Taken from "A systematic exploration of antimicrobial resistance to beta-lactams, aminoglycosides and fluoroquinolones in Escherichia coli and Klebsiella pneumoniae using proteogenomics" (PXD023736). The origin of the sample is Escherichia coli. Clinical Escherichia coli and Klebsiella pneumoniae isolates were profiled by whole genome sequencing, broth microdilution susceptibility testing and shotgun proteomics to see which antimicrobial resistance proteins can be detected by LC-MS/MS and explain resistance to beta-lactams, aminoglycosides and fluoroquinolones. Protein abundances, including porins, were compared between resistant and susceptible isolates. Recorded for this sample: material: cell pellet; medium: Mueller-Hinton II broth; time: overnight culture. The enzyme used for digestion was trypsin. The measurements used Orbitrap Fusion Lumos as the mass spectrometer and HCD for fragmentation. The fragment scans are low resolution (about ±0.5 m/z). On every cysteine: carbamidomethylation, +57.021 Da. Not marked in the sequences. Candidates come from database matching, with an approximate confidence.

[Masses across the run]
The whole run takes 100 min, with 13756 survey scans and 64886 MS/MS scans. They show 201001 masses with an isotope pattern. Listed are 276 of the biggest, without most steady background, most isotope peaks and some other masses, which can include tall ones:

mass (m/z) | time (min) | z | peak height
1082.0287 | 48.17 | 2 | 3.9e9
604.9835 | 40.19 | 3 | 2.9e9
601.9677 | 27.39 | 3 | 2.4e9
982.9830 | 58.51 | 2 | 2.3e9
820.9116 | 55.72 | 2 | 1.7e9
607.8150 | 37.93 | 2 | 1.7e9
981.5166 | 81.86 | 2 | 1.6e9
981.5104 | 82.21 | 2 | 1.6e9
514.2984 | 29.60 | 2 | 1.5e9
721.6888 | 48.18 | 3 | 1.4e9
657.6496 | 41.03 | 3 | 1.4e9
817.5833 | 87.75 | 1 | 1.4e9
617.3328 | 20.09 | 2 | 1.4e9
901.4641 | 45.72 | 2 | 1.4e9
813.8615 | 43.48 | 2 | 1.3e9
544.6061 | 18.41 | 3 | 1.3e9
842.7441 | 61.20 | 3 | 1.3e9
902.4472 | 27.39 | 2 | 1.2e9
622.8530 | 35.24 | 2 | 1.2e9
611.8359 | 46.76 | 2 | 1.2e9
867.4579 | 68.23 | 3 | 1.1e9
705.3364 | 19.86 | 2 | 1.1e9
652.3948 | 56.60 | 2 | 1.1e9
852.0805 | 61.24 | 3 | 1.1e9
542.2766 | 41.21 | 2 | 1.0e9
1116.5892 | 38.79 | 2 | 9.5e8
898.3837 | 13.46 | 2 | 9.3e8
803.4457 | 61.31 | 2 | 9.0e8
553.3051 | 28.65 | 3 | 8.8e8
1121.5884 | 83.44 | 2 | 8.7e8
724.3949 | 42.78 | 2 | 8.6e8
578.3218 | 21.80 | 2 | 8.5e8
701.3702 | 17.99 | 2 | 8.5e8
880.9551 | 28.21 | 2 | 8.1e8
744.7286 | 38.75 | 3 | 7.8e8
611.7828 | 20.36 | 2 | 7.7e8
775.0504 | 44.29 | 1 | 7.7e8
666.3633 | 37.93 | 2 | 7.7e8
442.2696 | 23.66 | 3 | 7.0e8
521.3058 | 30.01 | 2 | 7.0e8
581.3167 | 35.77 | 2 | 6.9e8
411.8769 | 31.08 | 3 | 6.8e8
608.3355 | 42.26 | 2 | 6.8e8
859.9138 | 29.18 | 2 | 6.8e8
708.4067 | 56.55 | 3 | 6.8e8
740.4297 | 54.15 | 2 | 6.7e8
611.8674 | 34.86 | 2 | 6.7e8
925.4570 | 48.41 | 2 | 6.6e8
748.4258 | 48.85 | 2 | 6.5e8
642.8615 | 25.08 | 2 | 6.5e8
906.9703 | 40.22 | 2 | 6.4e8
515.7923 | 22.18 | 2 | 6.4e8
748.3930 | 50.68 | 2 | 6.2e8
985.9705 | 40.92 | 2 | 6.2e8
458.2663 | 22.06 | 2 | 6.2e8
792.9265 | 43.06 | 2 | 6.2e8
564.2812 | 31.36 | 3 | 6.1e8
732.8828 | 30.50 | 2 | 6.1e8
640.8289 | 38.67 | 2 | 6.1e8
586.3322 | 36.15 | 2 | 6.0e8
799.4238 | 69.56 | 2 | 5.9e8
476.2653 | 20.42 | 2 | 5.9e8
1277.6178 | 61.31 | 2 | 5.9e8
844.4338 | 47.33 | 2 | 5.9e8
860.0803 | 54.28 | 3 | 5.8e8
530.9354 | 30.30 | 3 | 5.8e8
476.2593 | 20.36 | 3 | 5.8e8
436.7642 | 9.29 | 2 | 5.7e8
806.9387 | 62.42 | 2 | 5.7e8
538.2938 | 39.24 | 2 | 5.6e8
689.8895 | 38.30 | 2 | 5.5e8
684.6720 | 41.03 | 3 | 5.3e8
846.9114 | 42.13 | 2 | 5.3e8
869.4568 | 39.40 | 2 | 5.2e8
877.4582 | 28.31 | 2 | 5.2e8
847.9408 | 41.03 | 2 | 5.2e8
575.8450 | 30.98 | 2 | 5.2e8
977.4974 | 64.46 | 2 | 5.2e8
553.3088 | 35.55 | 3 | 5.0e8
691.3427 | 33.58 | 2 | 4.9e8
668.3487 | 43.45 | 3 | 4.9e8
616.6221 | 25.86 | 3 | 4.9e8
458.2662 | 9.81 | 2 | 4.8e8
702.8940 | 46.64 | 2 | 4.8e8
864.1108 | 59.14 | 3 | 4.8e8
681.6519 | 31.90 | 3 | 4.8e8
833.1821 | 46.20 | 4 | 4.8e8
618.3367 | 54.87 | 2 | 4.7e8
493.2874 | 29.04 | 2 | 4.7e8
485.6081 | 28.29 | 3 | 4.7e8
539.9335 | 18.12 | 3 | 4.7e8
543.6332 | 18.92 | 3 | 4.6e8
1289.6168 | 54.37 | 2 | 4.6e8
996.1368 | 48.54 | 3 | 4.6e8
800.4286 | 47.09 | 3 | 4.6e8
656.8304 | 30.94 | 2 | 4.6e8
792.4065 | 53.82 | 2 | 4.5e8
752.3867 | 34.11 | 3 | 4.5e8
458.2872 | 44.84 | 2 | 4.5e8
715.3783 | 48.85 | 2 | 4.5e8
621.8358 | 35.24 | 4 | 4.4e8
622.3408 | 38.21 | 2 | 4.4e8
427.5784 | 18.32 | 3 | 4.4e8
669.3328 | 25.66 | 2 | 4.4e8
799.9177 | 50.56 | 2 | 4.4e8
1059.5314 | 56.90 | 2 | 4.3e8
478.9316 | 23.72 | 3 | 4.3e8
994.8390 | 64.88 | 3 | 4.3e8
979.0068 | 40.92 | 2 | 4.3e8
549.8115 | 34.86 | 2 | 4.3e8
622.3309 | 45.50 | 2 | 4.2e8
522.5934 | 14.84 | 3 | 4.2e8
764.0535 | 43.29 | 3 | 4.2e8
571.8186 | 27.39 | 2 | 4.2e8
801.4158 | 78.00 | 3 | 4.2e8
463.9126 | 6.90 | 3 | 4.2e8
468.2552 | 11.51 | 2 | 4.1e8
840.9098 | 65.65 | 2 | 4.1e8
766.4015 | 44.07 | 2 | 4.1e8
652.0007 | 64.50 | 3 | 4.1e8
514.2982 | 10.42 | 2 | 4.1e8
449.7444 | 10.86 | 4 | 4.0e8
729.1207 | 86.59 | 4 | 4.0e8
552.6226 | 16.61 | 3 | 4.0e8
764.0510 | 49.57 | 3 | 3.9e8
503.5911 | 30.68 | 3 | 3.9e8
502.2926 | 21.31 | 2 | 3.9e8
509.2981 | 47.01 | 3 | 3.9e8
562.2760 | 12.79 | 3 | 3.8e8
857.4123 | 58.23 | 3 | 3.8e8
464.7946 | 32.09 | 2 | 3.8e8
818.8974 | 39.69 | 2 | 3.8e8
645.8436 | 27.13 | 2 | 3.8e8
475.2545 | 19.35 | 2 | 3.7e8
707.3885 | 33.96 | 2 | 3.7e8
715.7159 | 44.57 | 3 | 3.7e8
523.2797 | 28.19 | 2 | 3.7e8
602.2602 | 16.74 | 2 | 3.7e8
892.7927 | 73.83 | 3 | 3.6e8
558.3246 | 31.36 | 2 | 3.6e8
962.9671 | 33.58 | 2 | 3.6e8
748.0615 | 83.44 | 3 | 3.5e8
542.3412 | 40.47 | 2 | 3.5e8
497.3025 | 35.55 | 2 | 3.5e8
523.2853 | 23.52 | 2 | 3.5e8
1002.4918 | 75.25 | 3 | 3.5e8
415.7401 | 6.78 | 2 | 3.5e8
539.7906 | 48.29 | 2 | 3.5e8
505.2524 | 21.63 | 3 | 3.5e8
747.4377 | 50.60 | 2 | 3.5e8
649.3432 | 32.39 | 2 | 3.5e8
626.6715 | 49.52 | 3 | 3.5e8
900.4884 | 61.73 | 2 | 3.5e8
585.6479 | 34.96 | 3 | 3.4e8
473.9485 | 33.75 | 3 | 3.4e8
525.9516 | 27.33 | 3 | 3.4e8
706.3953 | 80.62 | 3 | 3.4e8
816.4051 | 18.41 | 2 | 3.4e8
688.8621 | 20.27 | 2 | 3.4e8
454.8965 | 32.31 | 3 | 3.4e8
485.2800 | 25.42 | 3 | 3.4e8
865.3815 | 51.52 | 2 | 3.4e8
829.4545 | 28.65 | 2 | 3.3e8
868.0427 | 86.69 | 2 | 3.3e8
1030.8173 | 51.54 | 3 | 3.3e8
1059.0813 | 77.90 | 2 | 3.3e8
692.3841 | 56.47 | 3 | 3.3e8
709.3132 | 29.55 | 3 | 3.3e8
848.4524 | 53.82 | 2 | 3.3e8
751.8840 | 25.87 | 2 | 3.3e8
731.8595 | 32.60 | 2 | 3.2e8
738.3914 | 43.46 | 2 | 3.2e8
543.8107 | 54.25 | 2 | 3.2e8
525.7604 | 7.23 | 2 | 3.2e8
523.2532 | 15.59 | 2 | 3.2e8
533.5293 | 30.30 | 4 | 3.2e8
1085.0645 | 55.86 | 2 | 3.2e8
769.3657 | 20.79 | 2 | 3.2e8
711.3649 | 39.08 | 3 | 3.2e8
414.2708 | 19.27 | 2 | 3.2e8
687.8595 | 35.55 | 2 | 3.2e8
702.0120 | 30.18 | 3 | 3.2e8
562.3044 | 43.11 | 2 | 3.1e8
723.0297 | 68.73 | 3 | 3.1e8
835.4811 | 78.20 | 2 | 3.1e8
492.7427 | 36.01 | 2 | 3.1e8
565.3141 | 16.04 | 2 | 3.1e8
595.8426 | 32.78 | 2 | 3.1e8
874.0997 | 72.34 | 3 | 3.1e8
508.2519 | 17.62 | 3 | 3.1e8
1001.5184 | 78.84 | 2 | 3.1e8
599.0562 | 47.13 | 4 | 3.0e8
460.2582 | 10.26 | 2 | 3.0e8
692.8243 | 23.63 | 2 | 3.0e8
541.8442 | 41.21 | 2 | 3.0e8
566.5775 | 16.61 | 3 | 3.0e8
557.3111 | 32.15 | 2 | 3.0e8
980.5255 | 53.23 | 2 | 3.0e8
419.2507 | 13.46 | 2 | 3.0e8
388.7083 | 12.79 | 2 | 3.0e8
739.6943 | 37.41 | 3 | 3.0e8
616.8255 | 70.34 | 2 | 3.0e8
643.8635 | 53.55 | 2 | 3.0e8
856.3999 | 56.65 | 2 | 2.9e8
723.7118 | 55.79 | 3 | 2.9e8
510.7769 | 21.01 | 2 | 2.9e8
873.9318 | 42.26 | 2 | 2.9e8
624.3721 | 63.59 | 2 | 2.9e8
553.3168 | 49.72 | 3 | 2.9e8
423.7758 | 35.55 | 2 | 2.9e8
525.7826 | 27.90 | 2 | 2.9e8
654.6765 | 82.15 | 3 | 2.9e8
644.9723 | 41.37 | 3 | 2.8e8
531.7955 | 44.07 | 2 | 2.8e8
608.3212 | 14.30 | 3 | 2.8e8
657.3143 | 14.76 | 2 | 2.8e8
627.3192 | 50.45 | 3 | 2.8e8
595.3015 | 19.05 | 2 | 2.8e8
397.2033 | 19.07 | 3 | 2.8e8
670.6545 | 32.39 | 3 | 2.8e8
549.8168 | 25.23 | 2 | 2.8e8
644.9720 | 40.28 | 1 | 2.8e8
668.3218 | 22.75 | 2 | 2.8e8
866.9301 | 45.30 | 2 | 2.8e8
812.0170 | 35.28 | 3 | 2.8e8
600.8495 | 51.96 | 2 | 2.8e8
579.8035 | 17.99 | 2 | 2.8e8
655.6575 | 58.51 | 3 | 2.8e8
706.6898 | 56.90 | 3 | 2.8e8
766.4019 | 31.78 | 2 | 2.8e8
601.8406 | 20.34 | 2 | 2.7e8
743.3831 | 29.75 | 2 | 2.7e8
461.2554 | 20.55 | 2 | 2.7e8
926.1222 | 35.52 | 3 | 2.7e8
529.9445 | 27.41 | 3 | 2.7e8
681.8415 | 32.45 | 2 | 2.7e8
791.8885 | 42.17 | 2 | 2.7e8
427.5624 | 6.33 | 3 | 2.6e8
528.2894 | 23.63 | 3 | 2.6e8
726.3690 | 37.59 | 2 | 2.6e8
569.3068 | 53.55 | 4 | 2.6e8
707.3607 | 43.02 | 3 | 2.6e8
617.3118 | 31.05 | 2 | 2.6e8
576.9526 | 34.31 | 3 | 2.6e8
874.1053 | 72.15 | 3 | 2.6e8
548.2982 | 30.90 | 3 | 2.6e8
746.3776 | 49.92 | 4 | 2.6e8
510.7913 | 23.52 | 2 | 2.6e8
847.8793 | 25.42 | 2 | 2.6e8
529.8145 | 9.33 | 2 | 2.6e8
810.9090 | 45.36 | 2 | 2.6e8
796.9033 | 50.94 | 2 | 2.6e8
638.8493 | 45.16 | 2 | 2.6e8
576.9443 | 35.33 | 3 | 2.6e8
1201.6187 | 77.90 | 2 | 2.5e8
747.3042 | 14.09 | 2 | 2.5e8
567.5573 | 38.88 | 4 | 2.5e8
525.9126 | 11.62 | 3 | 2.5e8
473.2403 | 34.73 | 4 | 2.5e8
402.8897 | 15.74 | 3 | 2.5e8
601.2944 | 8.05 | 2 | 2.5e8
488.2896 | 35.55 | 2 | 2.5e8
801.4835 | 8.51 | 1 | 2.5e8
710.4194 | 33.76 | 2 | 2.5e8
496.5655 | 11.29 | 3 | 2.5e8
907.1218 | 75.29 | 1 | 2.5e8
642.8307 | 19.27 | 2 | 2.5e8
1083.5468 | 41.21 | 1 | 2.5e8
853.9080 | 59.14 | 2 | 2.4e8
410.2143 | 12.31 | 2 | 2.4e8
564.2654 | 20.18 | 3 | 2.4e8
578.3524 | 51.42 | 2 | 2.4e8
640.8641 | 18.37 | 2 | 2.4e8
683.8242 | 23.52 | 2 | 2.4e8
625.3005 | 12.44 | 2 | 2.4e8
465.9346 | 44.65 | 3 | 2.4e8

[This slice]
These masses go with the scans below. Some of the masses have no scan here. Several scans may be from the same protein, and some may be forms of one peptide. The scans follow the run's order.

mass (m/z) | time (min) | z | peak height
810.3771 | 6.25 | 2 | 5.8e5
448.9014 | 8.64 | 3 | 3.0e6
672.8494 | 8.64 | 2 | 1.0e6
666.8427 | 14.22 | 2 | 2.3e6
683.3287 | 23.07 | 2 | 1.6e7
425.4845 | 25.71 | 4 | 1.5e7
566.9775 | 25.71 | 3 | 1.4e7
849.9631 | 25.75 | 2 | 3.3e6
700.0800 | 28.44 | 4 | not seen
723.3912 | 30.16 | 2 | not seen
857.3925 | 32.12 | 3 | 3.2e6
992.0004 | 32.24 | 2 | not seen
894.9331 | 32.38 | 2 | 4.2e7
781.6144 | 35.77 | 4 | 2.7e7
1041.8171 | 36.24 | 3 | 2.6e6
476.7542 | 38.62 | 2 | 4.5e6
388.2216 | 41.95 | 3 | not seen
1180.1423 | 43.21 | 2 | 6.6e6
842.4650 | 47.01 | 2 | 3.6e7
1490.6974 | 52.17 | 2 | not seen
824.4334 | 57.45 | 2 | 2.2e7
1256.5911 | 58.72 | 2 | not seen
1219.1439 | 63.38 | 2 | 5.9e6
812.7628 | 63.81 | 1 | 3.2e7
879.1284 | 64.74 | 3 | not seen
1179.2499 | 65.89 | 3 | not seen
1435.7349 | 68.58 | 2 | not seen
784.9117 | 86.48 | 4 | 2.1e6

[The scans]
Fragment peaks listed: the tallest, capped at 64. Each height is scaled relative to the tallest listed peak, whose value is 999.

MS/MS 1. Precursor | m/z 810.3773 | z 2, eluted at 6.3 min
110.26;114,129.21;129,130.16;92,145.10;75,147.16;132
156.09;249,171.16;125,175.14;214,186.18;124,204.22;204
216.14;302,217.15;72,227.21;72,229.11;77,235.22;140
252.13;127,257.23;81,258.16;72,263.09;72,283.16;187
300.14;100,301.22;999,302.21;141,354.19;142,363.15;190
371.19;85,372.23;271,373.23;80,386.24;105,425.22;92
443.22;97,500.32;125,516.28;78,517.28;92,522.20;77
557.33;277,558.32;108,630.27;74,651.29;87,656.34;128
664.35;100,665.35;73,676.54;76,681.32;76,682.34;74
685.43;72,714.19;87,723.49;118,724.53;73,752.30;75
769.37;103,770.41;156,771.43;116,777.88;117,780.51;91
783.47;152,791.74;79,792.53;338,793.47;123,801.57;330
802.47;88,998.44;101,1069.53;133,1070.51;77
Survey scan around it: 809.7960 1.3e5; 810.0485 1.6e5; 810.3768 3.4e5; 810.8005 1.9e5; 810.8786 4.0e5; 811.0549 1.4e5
Marked peaks:
147.16	y1
204.22	y2
301.22	y3
372.23	y4
443.22	y5
500.32	y6
557.33	y7
656.34	y8
770.41	y9
998.44	y11
1069.53	y12
145.10	b2
216.14	b3
363.15	b4
129.21	y1-H2O
186.18	y2-H2O
283.16	y3-H2O
354.19	y4-H2O
425.22	y5-H2O
801.57	precursor-H2O 2+
373.23	y4 13C
558.32	y7 13C
1070.51	y12 13C
Peptide: SGAM(+15.99)STANNNVGGAAPGK
Reliability: almost certain
Source protein: Bacteriophage adsorption protein A (nfrA, P31600)

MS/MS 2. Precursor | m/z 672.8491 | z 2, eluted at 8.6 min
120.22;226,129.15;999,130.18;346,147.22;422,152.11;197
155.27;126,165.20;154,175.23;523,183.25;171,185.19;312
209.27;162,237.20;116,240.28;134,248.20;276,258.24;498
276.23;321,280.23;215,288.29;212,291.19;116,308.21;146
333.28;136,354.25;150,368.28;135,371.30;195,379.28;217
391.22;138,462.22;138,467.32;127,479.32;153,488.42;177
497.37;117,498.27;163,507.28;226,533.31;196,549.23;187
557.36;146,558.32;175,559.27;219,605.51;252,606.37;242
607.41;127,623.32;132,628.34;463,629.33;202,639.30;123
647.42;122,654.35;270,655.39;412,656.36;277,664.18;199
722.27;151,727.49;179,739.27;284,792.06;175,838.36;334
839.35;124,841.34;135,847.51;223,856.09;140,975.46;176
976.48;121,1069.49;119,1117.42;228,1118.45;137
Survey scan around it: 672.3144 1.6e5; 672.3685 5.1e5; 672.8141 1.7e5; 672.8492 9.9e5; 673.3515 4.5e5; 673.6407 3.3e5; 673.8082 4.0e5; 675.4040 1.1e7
Marked peaks:
147.22	y1
276.23	y2
391.22	y3
462.22	y4
549.23	y5
739.27	y6
838.36	y7
975.46	y8
488.42	y8 2+
1117.42	y10
559.27	y10 2+
507.28	b5
1069.49	b10
129.15	y1-H2O
722.27	y6-NH3
479.32	a5
839.35	y7 13C
976.48	y8 13C
1118.45	y10 13C
Peptide: KVAAHVW(+3.99)SADEK
Reliability: highly likely
Source protein: Aldose 1-epimerase (galM, P0A9C3)

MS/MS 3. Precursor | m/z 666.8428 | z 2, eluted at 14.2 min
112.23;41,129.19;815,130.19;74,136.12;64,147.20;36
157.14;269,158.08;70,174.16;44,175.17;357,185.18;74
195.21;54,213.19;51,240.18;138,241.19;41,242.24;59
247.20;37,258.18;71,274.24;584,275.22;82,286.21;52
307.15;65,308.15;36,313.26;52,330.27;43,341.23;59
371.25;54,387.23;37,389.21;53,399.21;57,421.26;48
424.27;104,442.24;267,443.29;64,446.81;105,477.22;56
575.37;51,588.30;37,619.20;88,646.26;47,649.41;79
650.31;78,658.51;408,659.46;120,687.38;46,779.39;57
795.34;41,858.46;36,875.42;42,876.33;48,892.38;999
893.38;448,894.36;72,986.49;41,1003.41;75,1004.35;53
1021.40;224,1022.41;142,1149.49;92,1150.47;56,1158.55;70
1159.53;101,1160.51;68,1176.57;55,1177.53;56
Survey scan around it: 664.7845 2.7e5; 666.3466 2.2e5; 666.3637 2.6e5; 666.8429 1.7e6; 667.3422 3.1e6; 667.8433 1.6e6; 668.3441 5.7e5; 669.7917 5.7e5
Marked peaks:
175.17	y1
646.26	y5
858.46	y7
986.49	y8
1176.57	y9
588.30	b4
687.38	b5
157.14	y1-H2O
387.23	y3-NH3
1159.53	y9-NH3
330.27	b2-NH3
129.19	a1
1160.51	y9-NH3 13C
Peptide: RW(+3.99)QIVNQNDR
Reliability: highly likely
Source protein: Aldose 1-epimerase (galM, P0A9C3)

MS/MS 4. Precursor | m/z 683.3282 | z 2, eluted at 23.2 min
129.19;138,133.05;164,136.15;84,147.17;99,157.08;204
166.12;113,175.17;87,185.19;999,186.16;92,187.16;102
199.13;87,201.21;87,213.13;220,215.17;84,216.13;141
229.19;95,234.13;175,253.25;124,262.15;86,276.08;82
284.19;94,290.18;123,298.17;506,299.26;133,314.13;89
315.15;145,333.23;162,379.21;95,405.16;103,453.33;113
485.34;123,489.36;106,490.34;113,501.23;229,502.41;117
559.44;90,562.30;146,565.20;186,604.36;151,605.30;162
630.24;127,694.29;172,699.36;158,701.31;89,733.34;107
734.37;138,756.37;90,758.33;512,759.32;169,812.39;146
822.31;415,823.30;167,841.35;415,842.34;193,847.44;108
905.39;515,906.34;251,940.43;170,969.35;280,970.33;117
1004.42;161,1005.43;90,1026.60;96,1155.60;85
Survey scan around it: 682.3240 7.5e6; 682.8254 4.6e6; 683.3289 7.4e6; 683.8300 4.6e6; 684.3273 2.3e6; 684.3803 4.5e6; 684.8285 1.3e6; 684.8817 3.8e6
Marked peaks:
175.17	y1
565.20	y5
694.29	y6
822.31	y8
969.35	y9
485.34	y9 2+
185.19	b2
298.17	b3
157.08	a2 or y1-H2O
379.21	b4-H2O or y3
823.30	y8 13C
970.33	y9 13C
Peptide: LALVM(+15.99)GAEGEGM(+15.99)R
Reliability: almost certain
Source protein: 23S rRNA (guanosine-2'-O-)-methyltransferase RlmB (rlmB, P63179)

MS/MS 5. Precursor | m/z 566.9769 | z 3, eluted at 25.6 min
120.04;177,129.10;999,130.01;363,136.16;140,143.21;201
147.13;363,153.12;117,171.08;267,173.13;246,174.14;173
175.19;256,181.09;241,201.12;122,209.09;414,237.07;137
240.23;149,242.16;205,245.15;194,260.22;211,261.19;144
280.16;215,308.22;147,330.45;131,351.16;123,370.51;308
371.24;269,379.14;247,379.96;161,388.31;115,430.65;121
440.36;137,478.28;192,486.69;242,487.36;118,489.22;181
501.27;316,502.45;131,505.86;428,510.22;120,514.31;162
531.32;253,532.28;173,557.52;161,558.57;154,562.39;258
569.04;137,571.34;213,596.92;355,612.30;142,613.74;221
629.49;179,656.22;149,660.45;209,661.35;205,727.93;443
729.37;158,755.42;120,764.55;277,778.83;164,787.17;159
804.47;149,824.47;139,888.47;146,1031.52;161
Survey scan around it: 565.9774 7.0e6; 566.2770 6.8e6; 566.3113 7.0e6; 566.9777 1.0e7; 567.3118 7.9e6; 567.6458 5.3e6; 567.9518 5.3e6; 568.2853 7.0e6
Marked peaks:
147.13	y1
260.22	y2
388.31	y3
501.27	y4
629.49	y5
1031.52	y9
729.37	y12 2+
171.08	b2
242.16	b3
379.14	b4
478.28	b5
755.42	b7
129.10	y1-H2O
371.24	y3-NH3
153.12	b2-H2O
143.21	a2
351.16	a4
502.45	y4 13C
Peptide: VAAHVW(+3.99)SADEKLQLK
Reliability: highly likely
Source protein: Aldose 1-epimerase (galM, P0A9C3)

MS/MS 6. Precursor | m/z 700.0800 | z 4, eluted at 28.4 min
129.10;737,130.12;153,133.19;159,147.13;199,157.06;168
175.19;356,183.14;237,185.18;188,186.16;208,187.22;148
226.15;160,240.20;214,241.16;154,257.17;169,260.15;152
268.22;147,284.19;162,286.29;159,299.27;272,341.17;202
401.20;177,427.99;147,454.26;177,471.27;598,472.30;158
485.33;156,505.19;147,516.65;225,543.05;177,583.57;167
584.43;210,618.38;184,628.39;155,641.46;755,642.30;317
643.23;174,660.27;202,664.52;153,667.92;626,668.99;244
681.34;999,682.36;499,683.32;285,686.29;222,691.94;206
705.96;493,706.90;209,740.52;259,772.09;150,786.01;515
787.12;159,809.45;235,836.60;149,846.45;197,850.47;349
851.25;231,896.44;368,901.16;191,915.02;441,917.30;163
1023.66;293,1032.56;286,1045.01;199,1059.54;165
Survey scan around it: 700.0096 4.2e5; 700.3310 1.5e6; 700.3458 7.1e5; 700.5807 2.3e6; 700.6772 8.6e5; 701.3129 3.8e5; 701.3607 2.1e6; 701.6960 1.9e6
Marked peaks:
175.19	y1
471.27	y4
584.43	y5
681.34	y6
341.17	y6 2+
809.45	y8
485.33	y9 2+
641.46	b12 2+
705.96	b13 2+
786.01	b14 2+
850.47	b15 2+
915.02	b16 2+
1023.66	b18 2+
157.06	y1-H2O
454.26	y4-NH3
268.22	b3-NH3
257.17	a3
472.30	y4 13C
682.36	y6 13C
Peptide: ARGEIPRGESLDECEECGAPIPQAR
Reliability: almost certain
Source protein: Uncharacterized protein YbiI (ybiI, P41039)

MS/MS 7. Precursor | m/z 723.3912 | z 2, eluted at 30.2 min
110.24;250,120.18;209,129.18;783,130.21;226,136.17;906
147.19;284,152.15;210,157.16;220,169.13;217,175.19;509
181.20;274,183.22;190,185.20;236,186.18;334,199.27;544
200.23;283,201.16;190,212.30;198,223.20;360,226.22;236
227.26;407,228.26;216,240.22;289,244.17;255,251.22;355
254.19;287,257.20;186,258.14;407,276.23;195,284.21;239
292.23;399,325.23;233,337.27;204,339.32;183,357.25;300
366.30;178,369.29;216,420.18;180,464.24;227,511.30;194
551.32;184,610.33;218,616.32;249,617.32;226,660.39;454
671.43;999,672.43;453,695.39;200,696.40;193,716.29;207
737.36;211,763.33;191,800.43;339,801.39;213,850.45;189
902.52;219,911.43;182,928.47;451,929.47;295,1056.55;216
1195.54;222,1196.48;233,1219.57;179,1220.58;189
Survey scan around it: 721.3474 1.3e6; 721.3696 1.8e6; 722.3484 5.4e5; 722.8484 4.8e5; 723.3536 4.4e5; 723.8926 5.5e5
Marked peaks:
175.19	y1
276.23	y2
671.43	y6
800.43	y7
928.47	y8
1056.55	y9
1219.57	y10
610.33	y10 2+
227.26	b2
157.16	y1-H2O
199.27	a2
136.17	immonium Y
672.43	y6 13C
801.39	y7 13C
929.47	y8 13C
Peptide: LLYQQEPANLTR
Reliability: almost certain
Source protein: Bacteriophage adsorption protein A (nfrA, P31600)

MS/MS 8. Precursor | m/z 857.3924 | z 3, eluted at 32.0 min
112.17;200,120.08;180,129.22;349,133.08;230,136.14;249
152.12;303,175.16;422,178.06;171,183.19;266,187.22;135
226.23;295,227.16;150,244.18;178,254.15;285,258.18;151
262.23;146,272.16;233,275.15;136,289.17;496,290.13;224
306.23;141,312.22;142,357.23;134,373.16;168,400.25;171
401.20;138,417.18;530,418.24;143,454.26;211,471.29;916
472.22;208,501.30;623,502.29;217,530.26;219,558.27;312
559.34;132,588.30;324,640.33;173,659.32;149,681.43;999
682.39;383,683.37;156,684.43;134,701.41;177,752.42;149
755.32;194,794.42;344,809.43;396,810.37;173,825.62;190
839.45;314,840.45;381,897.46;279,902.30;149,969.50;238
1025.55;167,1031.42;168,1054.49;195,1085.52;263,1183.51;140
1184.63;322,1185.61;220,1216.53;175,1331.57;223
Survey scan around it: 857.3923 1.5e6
Against scan 6, this peptide measures about 227.14 Da lighter. Shared peaks include that scan's y1, y4, y6 and y8.
Marked peaks:
175.16	y1
471.29	y4
681.43	y6
752.42	y7
809.43	y8
969.50	y9
187.22	b2
1054.49	b10
1183.51	b11
357.23	y3-NH3
454.26	y4-NH3
272.16	a3
472.22	y4 13C
682.39	y6 13C
810.37	y8 13C
Peptide: GEIPRGESLDECEECGAPIPQAR
Reliability: highly likely
Source protein: Uncharacterized protein YbiI (ybiI, P41039)

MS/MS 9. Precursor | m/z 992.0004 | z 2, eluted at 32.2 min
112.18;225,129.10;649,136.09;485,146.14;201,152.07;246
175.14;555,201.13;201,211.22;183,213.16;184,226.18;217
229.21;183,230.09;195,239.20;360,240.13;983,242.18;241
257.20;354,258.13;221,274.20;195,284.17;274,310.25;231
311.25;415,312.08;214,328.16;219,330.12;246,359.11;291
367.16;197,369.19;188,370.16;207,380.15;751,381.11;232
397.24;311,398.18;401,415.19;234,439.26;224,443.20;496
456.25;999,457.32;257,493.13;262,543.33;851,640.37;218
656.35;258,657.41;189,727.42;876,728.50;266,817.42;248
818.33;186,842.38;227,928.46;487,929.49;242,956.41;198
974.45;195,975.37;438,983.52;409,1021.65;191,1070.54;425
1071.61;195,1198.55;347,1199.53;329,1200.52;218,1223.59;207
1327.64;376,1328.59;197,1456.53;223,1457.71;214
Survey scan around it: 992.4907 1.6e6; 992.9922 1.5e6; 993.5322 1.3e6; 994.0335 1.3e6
Marked peaks:
175.14	y1
1327.64	y11
1456.53	y12
956.41	y16 2+
456.25	b4
656.35	b6
817.42	y7-H2O
439.26	b4-NH3
974.45	b9-H2O or y8-NH3
457.32	b4 13C
1328.59	y11 13C
1457.71	y12 13C
Peptide: AIRDAEHAQRISETTER
Reliability: more likely than not

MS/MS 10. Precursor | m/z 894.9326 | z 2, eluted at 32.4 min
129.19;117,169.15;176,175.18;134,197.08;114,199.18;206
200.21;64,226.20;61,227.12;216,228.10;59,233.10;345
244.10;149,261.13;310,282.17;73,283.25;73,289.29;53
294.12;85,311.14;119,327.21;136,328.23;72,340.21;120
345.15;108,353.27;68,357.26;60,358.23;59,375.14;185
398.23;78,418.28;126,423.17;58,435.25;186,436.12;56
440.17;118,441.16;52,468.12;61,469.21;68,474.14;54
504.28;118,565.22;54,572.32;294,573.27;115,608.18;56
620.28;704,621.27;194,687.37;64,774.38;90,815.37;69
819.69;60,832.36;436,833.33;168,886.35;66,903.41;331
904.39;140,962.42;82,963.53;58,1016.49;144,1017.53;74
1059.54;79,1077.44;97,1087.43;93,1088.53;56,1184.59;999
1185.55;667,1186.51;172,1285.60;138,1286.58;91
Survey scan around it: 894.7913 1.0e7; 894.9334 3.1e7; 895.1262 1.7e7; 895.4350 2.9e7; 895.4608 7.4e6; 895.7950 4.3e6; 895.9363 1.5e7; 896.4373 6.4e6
Marked peaks:
175.18	y1
435.25	y3
620.28	y5
832.36	y7
903.41	y8
1016.49	y9
1087.43	y10
1184.59	y11
1285.60	y12
261.13	b2
375.14	b3
504.28	b4
418.28	y3-NH3
815.37	y7-NH3
357.26	b3-H2O
233.10	a2
436.12	y3 13C
621.27	y5 13C
833.33	y7 13C
904.39	y8 13C
1017.53	y9 13C
1088.53	y10 13C
1185.55	y11 13C
1286.58	y12 13C
Peptide: M(+15.99)LNETPALAPDGQPYR
Reliability: almost certain
Source protein: Aldose 1-epimerase (galM, P0A9C3)

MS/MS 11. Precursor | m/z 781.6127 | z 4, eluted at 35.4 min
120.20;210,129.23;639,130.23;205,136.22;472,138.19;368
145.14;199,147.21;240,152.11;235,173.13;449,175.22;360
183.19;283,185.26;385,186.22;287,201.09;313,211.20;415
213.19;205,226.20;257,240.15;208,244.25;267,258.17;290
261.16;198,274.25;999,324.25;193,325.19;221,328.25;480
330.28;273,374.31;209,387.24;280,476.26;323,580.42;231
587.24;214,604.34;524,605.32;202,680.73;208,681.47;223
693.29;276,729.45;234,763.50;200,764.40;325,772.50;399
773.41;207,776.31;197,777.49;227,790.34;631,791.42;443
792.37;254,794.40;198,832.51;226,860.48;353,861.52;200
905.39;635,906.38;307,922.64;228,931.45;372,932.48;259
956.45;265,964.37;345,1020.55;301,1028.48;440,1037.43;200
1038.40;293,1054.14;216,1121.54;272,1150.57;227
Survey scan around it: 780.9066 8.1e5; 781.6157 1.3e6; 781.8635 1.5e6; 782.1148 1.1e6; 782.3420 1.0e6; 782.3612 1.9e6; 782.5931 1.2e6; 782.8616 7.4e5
Marked peaks:
175.22	y1
274.25	y2
476.26	y4
604.34	y5
790.34	y7
905.39	y8
173.13	b2
387.24	b4
258.17	b5 2+
772.50	b7
922.64	b16 2+
145.14	a2
244.25	a3
120.20	immonium F
136.22	immonium Y
605.32	y5 13C
906.38	y8 13C
Peptide: ATVDKPCPVNM(+15.99)TNHVYFNLDGEQSDVR selected as M+1
Reliability: more likely than not
Source protein: Aldose 1-epimerase (galM, P0A9C3), if the peptide is right

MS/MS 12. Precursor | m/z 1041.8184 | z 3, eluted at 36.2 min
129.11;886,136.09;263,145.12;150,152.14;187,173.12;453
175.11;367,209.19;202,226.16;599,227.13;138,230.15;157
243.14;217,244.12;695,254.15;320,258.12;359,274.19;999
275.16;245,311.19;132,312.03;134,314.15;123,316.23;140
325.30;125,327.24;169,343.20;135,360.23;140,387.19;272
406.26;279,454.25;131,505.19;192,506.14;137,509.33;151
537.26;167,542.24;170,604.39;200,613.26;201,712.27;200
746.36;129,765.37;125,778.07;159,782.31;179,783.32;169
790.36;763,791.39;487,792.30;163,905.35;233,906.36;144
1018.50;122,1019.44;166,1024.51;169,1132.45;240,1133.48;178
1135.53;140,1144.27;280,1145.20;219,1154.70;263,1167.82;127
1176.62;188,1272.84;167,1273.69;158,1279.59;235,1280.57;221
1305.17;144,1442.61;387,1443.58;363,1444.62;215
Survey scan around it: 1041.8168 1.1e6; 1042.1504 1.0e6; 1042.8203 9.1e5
Marked peaks:
175.11	y1
274.19	y2
604.39	y5
790.36	y7
905.35	y8
1018.50	y9
1133.48	y10
1280.57	y11
1443.58	y12
1176.62	y20 2+
1305.17	y22 2+
173.12	b2
387.19	b4
258.12	b5 2+
542.24	b10 2+
254.15	b3-H2O
782.31	b14-H2O 2+
145.12	a2
244.12	a3
1167.82	b20 2+ or y20-H2O 2+
136.09	immonium Y
906.36	y8 13C
Peptide: ATVDKPCPVNM(+15.99)TNHVYFN(+0.98)LDGEQSDVR
Reliability: about even
Close rivals: ATVDKPCPVNM(+15.99)TNHVYFNLDGEQSDVR selected as M+1 - about even
Source protein: Aldose 1-epimerase (galM, P0A9C3), if the peptide is right

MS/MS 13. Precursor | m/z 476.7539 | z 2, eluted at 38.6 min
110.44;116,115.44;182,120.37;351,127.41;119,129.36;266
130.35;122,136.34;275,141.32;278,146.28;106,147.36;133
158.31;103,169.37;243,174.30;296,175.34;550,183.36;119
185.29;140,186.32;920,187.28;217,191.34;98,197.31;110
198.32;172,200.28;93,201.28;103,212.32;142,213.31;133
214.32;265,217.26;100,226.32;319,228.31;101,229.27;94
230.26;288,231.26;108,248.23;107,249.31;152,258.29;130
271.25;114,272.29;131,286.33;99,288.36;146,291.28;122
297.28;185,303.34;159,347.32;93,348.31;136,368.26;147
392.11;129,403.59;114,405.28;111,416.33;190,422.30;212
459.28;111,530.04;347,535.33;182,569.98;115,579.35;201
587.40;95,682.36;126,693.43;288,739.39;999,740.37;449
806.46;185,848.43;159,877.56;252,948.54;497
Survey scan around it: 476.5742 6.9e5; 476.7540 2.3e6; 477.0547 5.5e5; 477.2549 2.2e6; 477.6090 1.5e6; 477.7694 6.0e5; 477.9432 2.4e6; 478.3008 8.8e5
Marked peaks:
175.34	y1
422.30	y3
535.33	y4
682.36	y5
739.39	y6
214.32	b2
271.25	b3
347.32	y2-H2O
405.28	y3-NH3
197.31	b2-NH3
186.32	a2
120.37	immonium F
740.37	y6 13C
Peptide: NVGFIGW(+3.99)R
Reliability: highly likely
Source protein: Aspartate-semialdehyde dehydrogenase (asd, P0A9R0)

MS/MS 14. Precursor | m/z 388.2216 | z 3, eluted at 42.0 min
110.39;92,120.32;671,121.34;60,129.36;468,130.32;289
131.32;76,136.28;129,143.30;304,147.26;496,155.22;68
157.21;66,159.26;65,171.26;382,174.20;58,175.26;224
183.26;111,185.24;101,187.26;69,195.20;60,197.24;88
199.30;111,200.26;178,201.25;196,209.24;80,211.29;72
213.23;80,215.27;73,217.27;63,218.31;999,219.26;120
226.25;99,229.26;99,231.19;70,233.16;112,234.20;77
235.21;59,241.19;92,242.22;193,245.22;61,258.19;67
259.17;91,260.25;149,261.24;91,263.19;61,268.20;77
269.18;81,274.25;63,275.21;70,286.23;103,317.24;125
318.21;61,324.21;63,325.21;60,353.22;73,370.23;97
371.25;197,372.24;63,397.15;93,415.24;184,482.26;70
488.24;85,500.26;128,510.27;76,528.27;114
Marked peaks:
147.26	y1
260.25	y2
286.23	b2
415.24	b3
528.27	b4
242.22	y2-H2O
268.20	b2-H2O
269.18	b2-NH3
510.27	b4-H2O
258.19	a2
120.32	immonium F
Peptide: ERELFDLIK
Reliability: almost certain
Source protein: Imidazole glycerol phosphate synthase subunit HisH (hisH, P58237)

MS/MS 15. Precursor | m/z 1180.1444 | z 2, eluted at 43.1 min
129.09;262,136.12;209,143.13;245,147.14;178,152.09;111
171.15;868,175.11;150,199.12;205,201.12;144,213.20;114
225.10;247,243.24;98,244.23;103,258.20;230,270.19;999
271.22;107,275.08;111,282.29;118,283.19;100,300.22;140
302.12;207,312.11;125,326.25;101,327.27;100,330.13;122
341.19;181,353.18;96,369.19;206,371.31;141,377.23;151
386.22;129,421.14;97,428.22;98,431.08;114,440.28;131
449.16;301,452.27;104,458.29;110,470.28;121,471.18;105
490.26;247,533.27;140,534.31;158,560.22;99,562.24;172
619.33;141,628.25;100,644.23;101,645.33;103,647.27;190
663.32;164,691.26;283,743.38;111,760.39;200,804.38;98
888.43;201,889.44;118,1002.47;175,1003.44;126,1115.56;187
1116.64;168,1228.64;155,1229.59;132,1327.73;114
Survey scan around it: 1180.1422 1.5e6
Marked peaks:
147.14	y1
275.08	y2
533.27	y4
647.27	y5
760.39	y6
888.43	y7
1002.47	y8
1115.56	y9
1228.64	y10
1327.73	y11
171.15	b2
270.19	b3
369.19	b4
470.28	b5
129.09	y1-H2O
452.27	b5-H2O
143.13	a2
341.19	a4
889.44	y7 13C
1003.44	y8 13C
1229.59	y10 13C
Peptide: AVVVTSGTTSEVLLNKLNEEQK
Reliability: almost certain
Source protein: Glutamate/aspartate import solute-binding protein (gltI, P37902)

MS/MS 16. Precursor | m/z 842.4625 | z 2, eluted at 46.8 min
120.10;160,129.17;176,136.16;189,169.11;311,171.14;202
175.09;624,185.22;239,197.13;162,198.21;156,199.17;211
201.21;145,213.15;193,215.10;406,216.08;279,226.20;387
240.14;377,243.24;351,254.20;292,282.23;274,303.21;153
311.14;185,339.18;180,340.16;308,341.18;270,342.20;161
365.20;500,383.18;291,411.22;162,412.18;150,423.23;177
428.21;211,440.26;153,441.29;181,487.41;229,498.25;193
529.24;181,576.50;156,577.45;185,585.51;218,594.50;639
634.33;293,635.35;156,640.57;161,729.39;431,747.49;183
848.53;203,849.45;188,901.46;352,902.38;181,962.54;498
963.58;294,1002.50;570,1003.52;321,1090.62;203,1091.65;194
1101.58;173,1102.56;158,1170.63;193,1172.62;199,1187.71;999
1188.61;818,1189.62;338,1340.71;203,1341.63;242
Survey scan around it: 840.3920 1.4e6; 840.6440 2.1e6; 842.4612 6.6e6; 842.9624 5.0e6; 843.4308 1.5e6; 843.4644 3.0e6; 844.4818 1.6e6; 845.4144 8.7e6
Marked peaks:
175.09	y1
428.21	y4
529.24	y5
901.46	y9
1002.50	y10
1101.58	y11
1172.62	y12
1340.71	y14
243.24	b2
441.29	b4
411.22	y4-NH3
423.23	b4-H2O
215.10	a2
902.38	y9 13C
1003.52	y10 13C
Peptide: ELTPAAVTGTLTTPVGR
Reliability: highly likely
Source protein: Aspartate-semialdehyde dehydrogenase (asd, P0A9R0)

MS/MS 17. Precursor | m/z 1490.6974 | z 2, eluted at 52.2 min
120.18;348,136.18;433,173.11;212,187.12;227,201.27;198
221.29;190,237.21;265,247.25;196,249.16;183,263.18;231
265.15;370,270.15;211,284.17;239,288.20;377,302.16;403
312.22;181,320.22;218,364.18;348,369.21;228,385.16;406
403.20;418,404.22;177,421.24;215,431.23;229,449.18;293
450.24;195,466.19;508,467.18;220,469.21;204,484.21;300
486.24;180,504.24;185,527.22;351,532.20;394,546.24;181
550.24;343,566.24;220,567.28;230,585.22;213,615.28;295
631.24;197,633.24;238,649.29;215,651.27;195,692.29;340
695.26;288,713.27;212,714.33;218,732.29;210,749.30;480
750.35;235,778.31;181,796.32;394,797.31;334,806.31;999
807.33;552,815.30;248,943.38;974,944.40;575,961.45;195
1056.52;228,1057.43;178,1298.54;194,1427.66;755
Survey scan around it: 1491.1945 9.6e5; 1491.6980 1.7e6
Marked peaks:
466.19	y4
692.29	y6
749.30	y7
806.31	y8
943.38	y9
1056.52	y10
1298.54	y12
265.15	b2
527.22	b4
713.27	b6
449.18	y4-NH3
732.29	y7-NH3
566.24	b5-H2O
695.26	b6-H2O
796.32	b7-H2O
237.21	a2
120.18	immonium F
467.18	y4 13C
750.35	y7 13C
807.33	y8 13C
944.40	y9 13C
1057.43	y10 13C
Peptide: YTFDGETVTLSPSQGVNQLHGGPEGFDK
Reliability: highly likely
Source protein: Aldose 1-epimerase (galM, P0A9C3)

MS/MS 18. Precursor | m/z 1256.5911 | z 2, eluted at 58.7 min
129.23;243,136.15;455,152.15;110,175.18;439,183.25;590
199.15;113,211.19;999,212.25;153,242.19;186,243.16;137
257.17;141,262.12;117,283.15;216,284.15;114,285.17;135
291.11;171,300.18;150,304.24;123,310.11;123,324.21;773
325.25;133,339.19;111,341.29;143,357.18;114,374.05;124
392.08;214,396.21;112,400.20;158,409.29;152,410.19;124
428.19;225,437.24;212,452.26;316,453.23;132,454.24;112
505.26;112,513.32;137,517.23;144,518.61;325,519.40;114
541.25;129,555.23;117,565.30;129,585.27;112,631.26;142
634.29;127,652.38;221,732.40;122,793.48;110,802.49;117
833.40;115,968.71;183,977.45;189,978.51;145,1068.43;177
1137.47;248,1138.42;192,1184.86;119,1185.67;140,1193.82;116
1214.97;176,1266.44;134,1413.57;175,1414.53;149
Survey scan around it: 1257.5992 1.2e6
Marked peaks:
175.18	y1
304.24	y2
517.23	y4
631.26	y5
732.40	y6
833.40	y7
977.45	y9
1137.47	y10
1266.44	y11
1413.57	y12
211.19	b2
324.21	b3
437.24	b4
565.30	b5
183.25	a2
409.29	a4
978.51	y9 13C
1138.42	y10 13C
1414.53	y12 13C
Peptide: IPLLQNGTFDFECGSTTNNVER
Reliability: almost certain
Source protein: Glutamate/aspartate import solute-binding protein (gltI, P37902)

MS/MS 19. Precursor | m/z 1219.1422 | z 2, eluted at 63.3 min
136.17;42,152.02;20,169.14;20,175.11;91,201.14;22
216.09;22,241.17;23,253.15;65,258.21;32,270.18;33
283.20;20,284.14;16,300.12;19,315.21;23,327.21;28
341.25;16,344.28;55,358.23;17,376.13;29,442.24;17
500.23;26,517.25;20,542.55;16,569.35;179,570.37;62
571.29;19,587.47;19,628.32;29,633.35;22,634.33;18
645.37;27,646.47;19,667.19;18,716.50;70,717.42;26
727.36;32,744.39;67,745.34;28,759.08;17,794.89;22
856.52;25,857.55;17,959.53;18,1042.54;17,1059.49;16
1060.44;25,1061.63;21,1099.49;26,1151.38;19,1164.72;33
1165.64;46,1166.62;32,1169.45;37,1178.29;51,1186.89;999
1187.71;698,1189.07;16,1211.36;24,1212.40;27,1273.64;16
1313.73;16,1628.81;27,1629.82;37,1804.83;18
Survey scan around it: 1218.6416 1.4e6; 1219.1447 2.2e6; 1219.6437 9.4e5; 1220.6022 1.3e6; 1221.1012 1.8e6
Marked peaks: -
Peptide: no confident match

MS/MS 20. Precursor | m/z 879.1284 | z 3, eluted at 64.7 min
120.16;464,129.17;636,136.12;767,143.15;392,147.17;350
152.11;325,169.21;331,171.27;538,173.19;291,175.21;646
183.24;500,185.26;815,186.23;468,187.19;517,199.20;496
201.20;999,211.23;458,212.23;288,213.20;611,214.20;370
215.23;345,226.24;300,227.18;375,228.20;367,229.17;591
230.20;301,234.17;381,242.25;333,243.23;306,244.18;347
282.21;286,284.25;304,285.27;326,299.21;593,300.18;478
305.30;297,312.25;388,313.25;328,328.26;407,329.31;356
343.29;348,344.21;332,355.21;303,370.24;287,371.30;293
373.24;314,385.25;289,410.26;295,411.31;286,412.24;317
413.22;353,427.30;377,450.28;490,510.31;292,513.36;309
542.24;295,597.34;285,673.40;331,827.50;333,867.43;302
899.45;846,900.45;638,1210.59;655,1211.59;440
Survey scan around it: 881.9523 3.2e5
Marked peaks:
175.21	y1
673.40	y5
899.45	y7
1210.59	y10
213.20	b2
413.22	y3-H2O
185.26	a2
Peptide: LVIDDIDNQALITPLTPEQNQQR selected as M+1
Reliability: about even
Close rivals: LVIDDIDN(+0.98)QALITPLTPEQNQQR - less likely; LVIDDIDNQ(+0.98)ALITPLTPEQNQQR - less likely
Source protein: Bacteriophage adsorption protein A (nfrA, P31600), if the peptide is right

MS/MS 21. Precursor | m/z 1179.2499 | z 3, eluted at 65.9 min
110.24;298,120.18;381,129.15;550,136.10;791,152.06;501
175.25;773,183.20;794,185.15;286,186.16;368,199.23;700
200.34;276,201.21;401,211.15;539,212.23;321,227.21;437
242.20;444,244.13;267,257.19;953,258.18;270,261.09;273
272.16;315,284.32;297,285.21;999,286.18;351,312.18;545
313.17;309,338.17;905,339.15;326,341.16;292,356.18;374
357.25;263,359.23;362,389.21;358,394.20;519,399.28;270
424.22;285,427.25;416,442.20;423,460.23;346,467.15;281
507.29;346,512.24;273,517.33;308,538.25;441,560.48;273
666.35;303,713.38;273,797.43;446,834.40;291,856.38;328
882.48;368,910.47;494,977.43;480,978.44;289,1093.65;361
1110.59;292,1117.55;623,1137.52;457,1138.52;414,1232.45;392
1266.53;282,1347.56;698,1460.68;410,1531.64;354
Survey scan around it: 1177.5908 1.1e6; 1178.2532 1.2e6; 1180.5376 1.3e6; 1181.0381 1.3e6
Marked peaks:
175.25	y1
517.33	y4
977.43	y9
1137.52	y10
1266.53	y11
227.21	b2
538.25	b5
512.24	b9 2+
199.23	a2
120.18	immonium F
978.44	y9 13C
1138.52	y10 13C
Peptide: LIPITSQNRIPLLQN(+0.98)GTFDFECGSTTNNVER
Reliability: less likely
Close rivals: LIPITSQN(+0.98)RIPLLQNGTFDFECGSTTNNVER - less likely; LIPITSQNRIPLLQNGTFDFECGSTTN(+0.98)NVER - less likely; LIPITSQ(+0.98)NRIPLLQNGTFDFECGSTTNNVER - less likely
Source protein: Glutamate/aspartate import solute-binding protein (gltI, P37902), if the peptide is right

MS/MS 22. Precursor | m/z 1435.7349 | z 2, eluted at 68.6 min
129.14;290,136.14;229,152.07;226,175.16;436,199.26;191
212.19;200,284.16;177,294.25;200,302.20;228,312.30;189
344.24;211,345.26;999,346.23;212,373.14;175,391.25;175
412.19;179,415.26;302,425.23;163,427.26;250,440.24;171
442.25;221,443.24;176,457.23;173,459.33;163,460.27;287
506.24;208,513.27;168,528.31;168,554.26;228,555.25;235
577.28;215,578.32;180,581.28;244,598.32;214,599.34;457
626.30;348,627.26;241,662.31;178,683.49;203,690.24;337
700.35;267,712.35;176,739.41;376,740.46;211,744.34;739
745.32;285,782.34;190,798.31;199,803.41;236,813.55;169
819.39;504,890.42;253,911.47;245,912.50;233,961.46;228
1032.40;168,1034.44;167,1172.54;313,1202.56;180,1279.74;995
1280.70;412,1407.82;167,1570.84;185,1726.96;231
Marked peaks:
175.16	y1
345.26	y3
460.27	y4
744.34	y7
1172.54	y11
391.25	b3
506.24	b4
577.28	b5
690.24	b6
803.41	b7
442.25	y4-H2O
373.14	b3-H2O
662.31	a6
745.32	y7 13C
Peptide: M(+15.99)KDDAIIILDPVNQDVITDGLNN(+0.98)GIR selected as M+1
Reliability: about even
Source protein: Aspartate-semialdehyde dehydrogenase (asd, P0A9R0), if the peptide is right

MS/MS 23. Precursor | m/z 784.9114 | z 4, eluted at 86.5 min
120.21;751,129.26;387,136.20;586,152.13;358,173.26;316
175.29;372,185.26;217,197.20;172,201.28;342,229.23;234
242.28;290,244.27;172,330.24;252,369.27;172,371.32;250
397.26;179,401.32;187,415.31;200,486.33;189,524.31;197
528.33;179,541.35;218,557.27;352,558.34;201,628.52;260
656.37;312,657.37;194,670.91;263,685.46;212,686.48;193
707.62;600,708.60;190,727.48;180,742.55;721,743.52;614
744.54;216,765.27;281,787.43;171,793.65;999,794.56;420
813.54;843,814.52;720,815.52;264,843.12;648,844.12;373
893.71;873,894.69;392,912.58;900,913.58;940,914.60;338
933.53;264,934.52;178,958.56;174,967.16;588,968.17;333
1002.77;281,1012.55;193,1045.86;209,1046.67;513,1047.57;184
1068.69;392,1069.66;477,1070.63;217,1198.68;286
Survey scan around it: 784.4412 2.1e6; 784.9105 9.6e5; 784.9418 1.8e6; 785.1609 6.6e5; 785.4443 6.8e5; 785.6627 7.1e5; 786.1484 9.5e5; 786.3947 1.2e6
Marked peaks:
175.29	y1
541.35	y4
371.32	y6 2+
707.62	y12 2+
793.65	y14 2+
843.12	y15 2+
893.71	y16 2+
967.16	y17 2+
1002.77	y18 2+
1045.86	y19 2+
242.28	b2
933.53	b8
1198.68	b22 2+
486.33	b4-NH3
120.21	immonium F
934.52	b8 13C
Peptide: KLNM(+15.99)GPEFLSAFTVGDQLLW(+3.99)GAAEPLRR
Reliability: about even
Source protein: Aspartate-semialdehyde dehydrogenase (asd, P0A9R0), if the peptide is right

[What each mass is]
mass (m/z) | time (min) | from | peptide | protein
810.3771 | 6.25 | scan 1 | SGAM(+15.99)STANNNVGGAAPGK | nfrA
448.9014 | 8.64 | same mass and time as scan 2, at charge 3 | KVAAHVW(+3.99)SADEK | galM
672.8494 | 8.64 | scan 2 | KVAAHVW(+3.99)SADEK | galM
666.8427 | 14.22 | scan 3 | RW(+3.99)QIVNQNDR | galM
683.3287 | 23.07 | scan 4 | LALVM(+15.99)GAEGEGM(+15.99)R | rlmB
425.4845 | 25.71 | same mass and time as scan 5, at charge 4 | VAAHVW(+3.99)SADEKLQLK | galM
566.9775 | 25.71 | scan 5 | VAAHVW(+3.99)SADEKLQLK | galM
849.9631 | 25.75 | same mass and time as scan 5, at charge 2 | VAAHVW(+3.99)SADEKLQLK | galM
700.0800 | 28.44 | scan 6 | ARGEIPRGESLDECEECGAPIPQAR | ybiI
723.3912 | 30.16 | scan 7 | LLYQQEPANLTR | nfrA
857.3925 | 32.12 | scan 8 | GEIPRGESLDECEECGAPIPQAR | ybiI
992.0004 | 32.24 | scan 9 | AIRDAEHAQRISETTER (uncertain) | -
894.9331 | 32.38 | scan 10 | M(+15.99)LNETPALAPDGQPYR | galM
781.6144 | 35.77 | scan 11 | ATVDKPCPVNM(+15.99)TNHVYFNLDGEQSDVR selected as M+1 (uncertain) | galM, if the peptide is right
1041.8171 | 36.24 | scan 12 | ATVDKPCPVNM(+15.99)TNHVYFN(+0.98)LDGEQSDVR (only a guess) | galM, if the peptide is right
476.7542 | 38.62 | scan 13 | NVGFIGW(+3.99)R | asd
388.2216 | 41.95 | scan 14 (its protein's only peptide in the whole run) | ERELFDLIK | hisH (rests on one peptide)
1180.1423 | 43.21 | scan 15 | AVVVTSGTTSEVLLNKLNEEQK | gltI
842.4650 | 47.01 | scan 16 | ELTPAAVTGTLTTPVGR | asd
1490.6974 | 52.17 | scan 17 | YTFDGETVTLSPSQGVNQLHGGPEGFDK | galM
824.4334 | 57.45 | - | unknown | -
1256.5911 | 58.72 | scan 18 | IPLLQNGTFDFECGSTTNNVER | gltI
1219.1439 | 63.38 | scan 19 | unknown | -
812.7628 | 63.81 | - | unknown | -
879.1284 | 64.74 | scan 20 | LVIDDIDNQALITPLTPEQNQQR selected as M+1 (uncertain) | nfrA, if the peptide is right
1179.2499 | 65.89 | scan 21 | LIPITSQNRIPLLQN(+0.98)GTFDFECGSTTNNVER (only a guess) | gltI, if the peptide is right
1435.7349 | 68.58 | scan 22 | M(+15.99)KDDAIIILDPVNQDVITDGLNN(+0.98)GIR selected as M+1 (uncertain) | asd, if the peptide is right
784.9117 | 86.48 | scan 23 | KLNM(+15.99)GPEFLSAFTVGDQLLW(+3.99)GAAEPLRR (uncertain) | asd, if the peptide is right

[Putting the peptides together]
- Scans 1 and 7: 2 peptides of Bacteriophage adsorption protein A (nfrA, P31600). These scans cover residues 370-381 and 753-770 of its 990 residues. Scan 20 may belong here too.
- Scans 2, 3, 5, 10 and 17: 5 peptides of Aldose 1-epimerase (galM, P0A9C3). These scans cover residues 1-16, 85-112, 114-123 and 258-273 of its 346 residues. Scans 11 and 12 may belong here too.
- Scans 6 and 8: 2 peptides of Uncharacterized protein YbiI (ybiI, P41039). These scans cover residues 26-50 of its 88 residues.
- Scans 13 and 16: 2 peptides of Aspartate-semialdehyde dehydrogenase (asd, P0A9R0). These scans cover residues 3-10 and 315-331 of its 367 residues. Scans 22 and 23 may belong here too.
- Scans 15 and 18: 2 peptides of Glutamate/aspartate import solute-binding protein (gltI, P37902). These scans cover residues 99-120 and 155-176 of its 302 residues. Scan 21 may belong here too.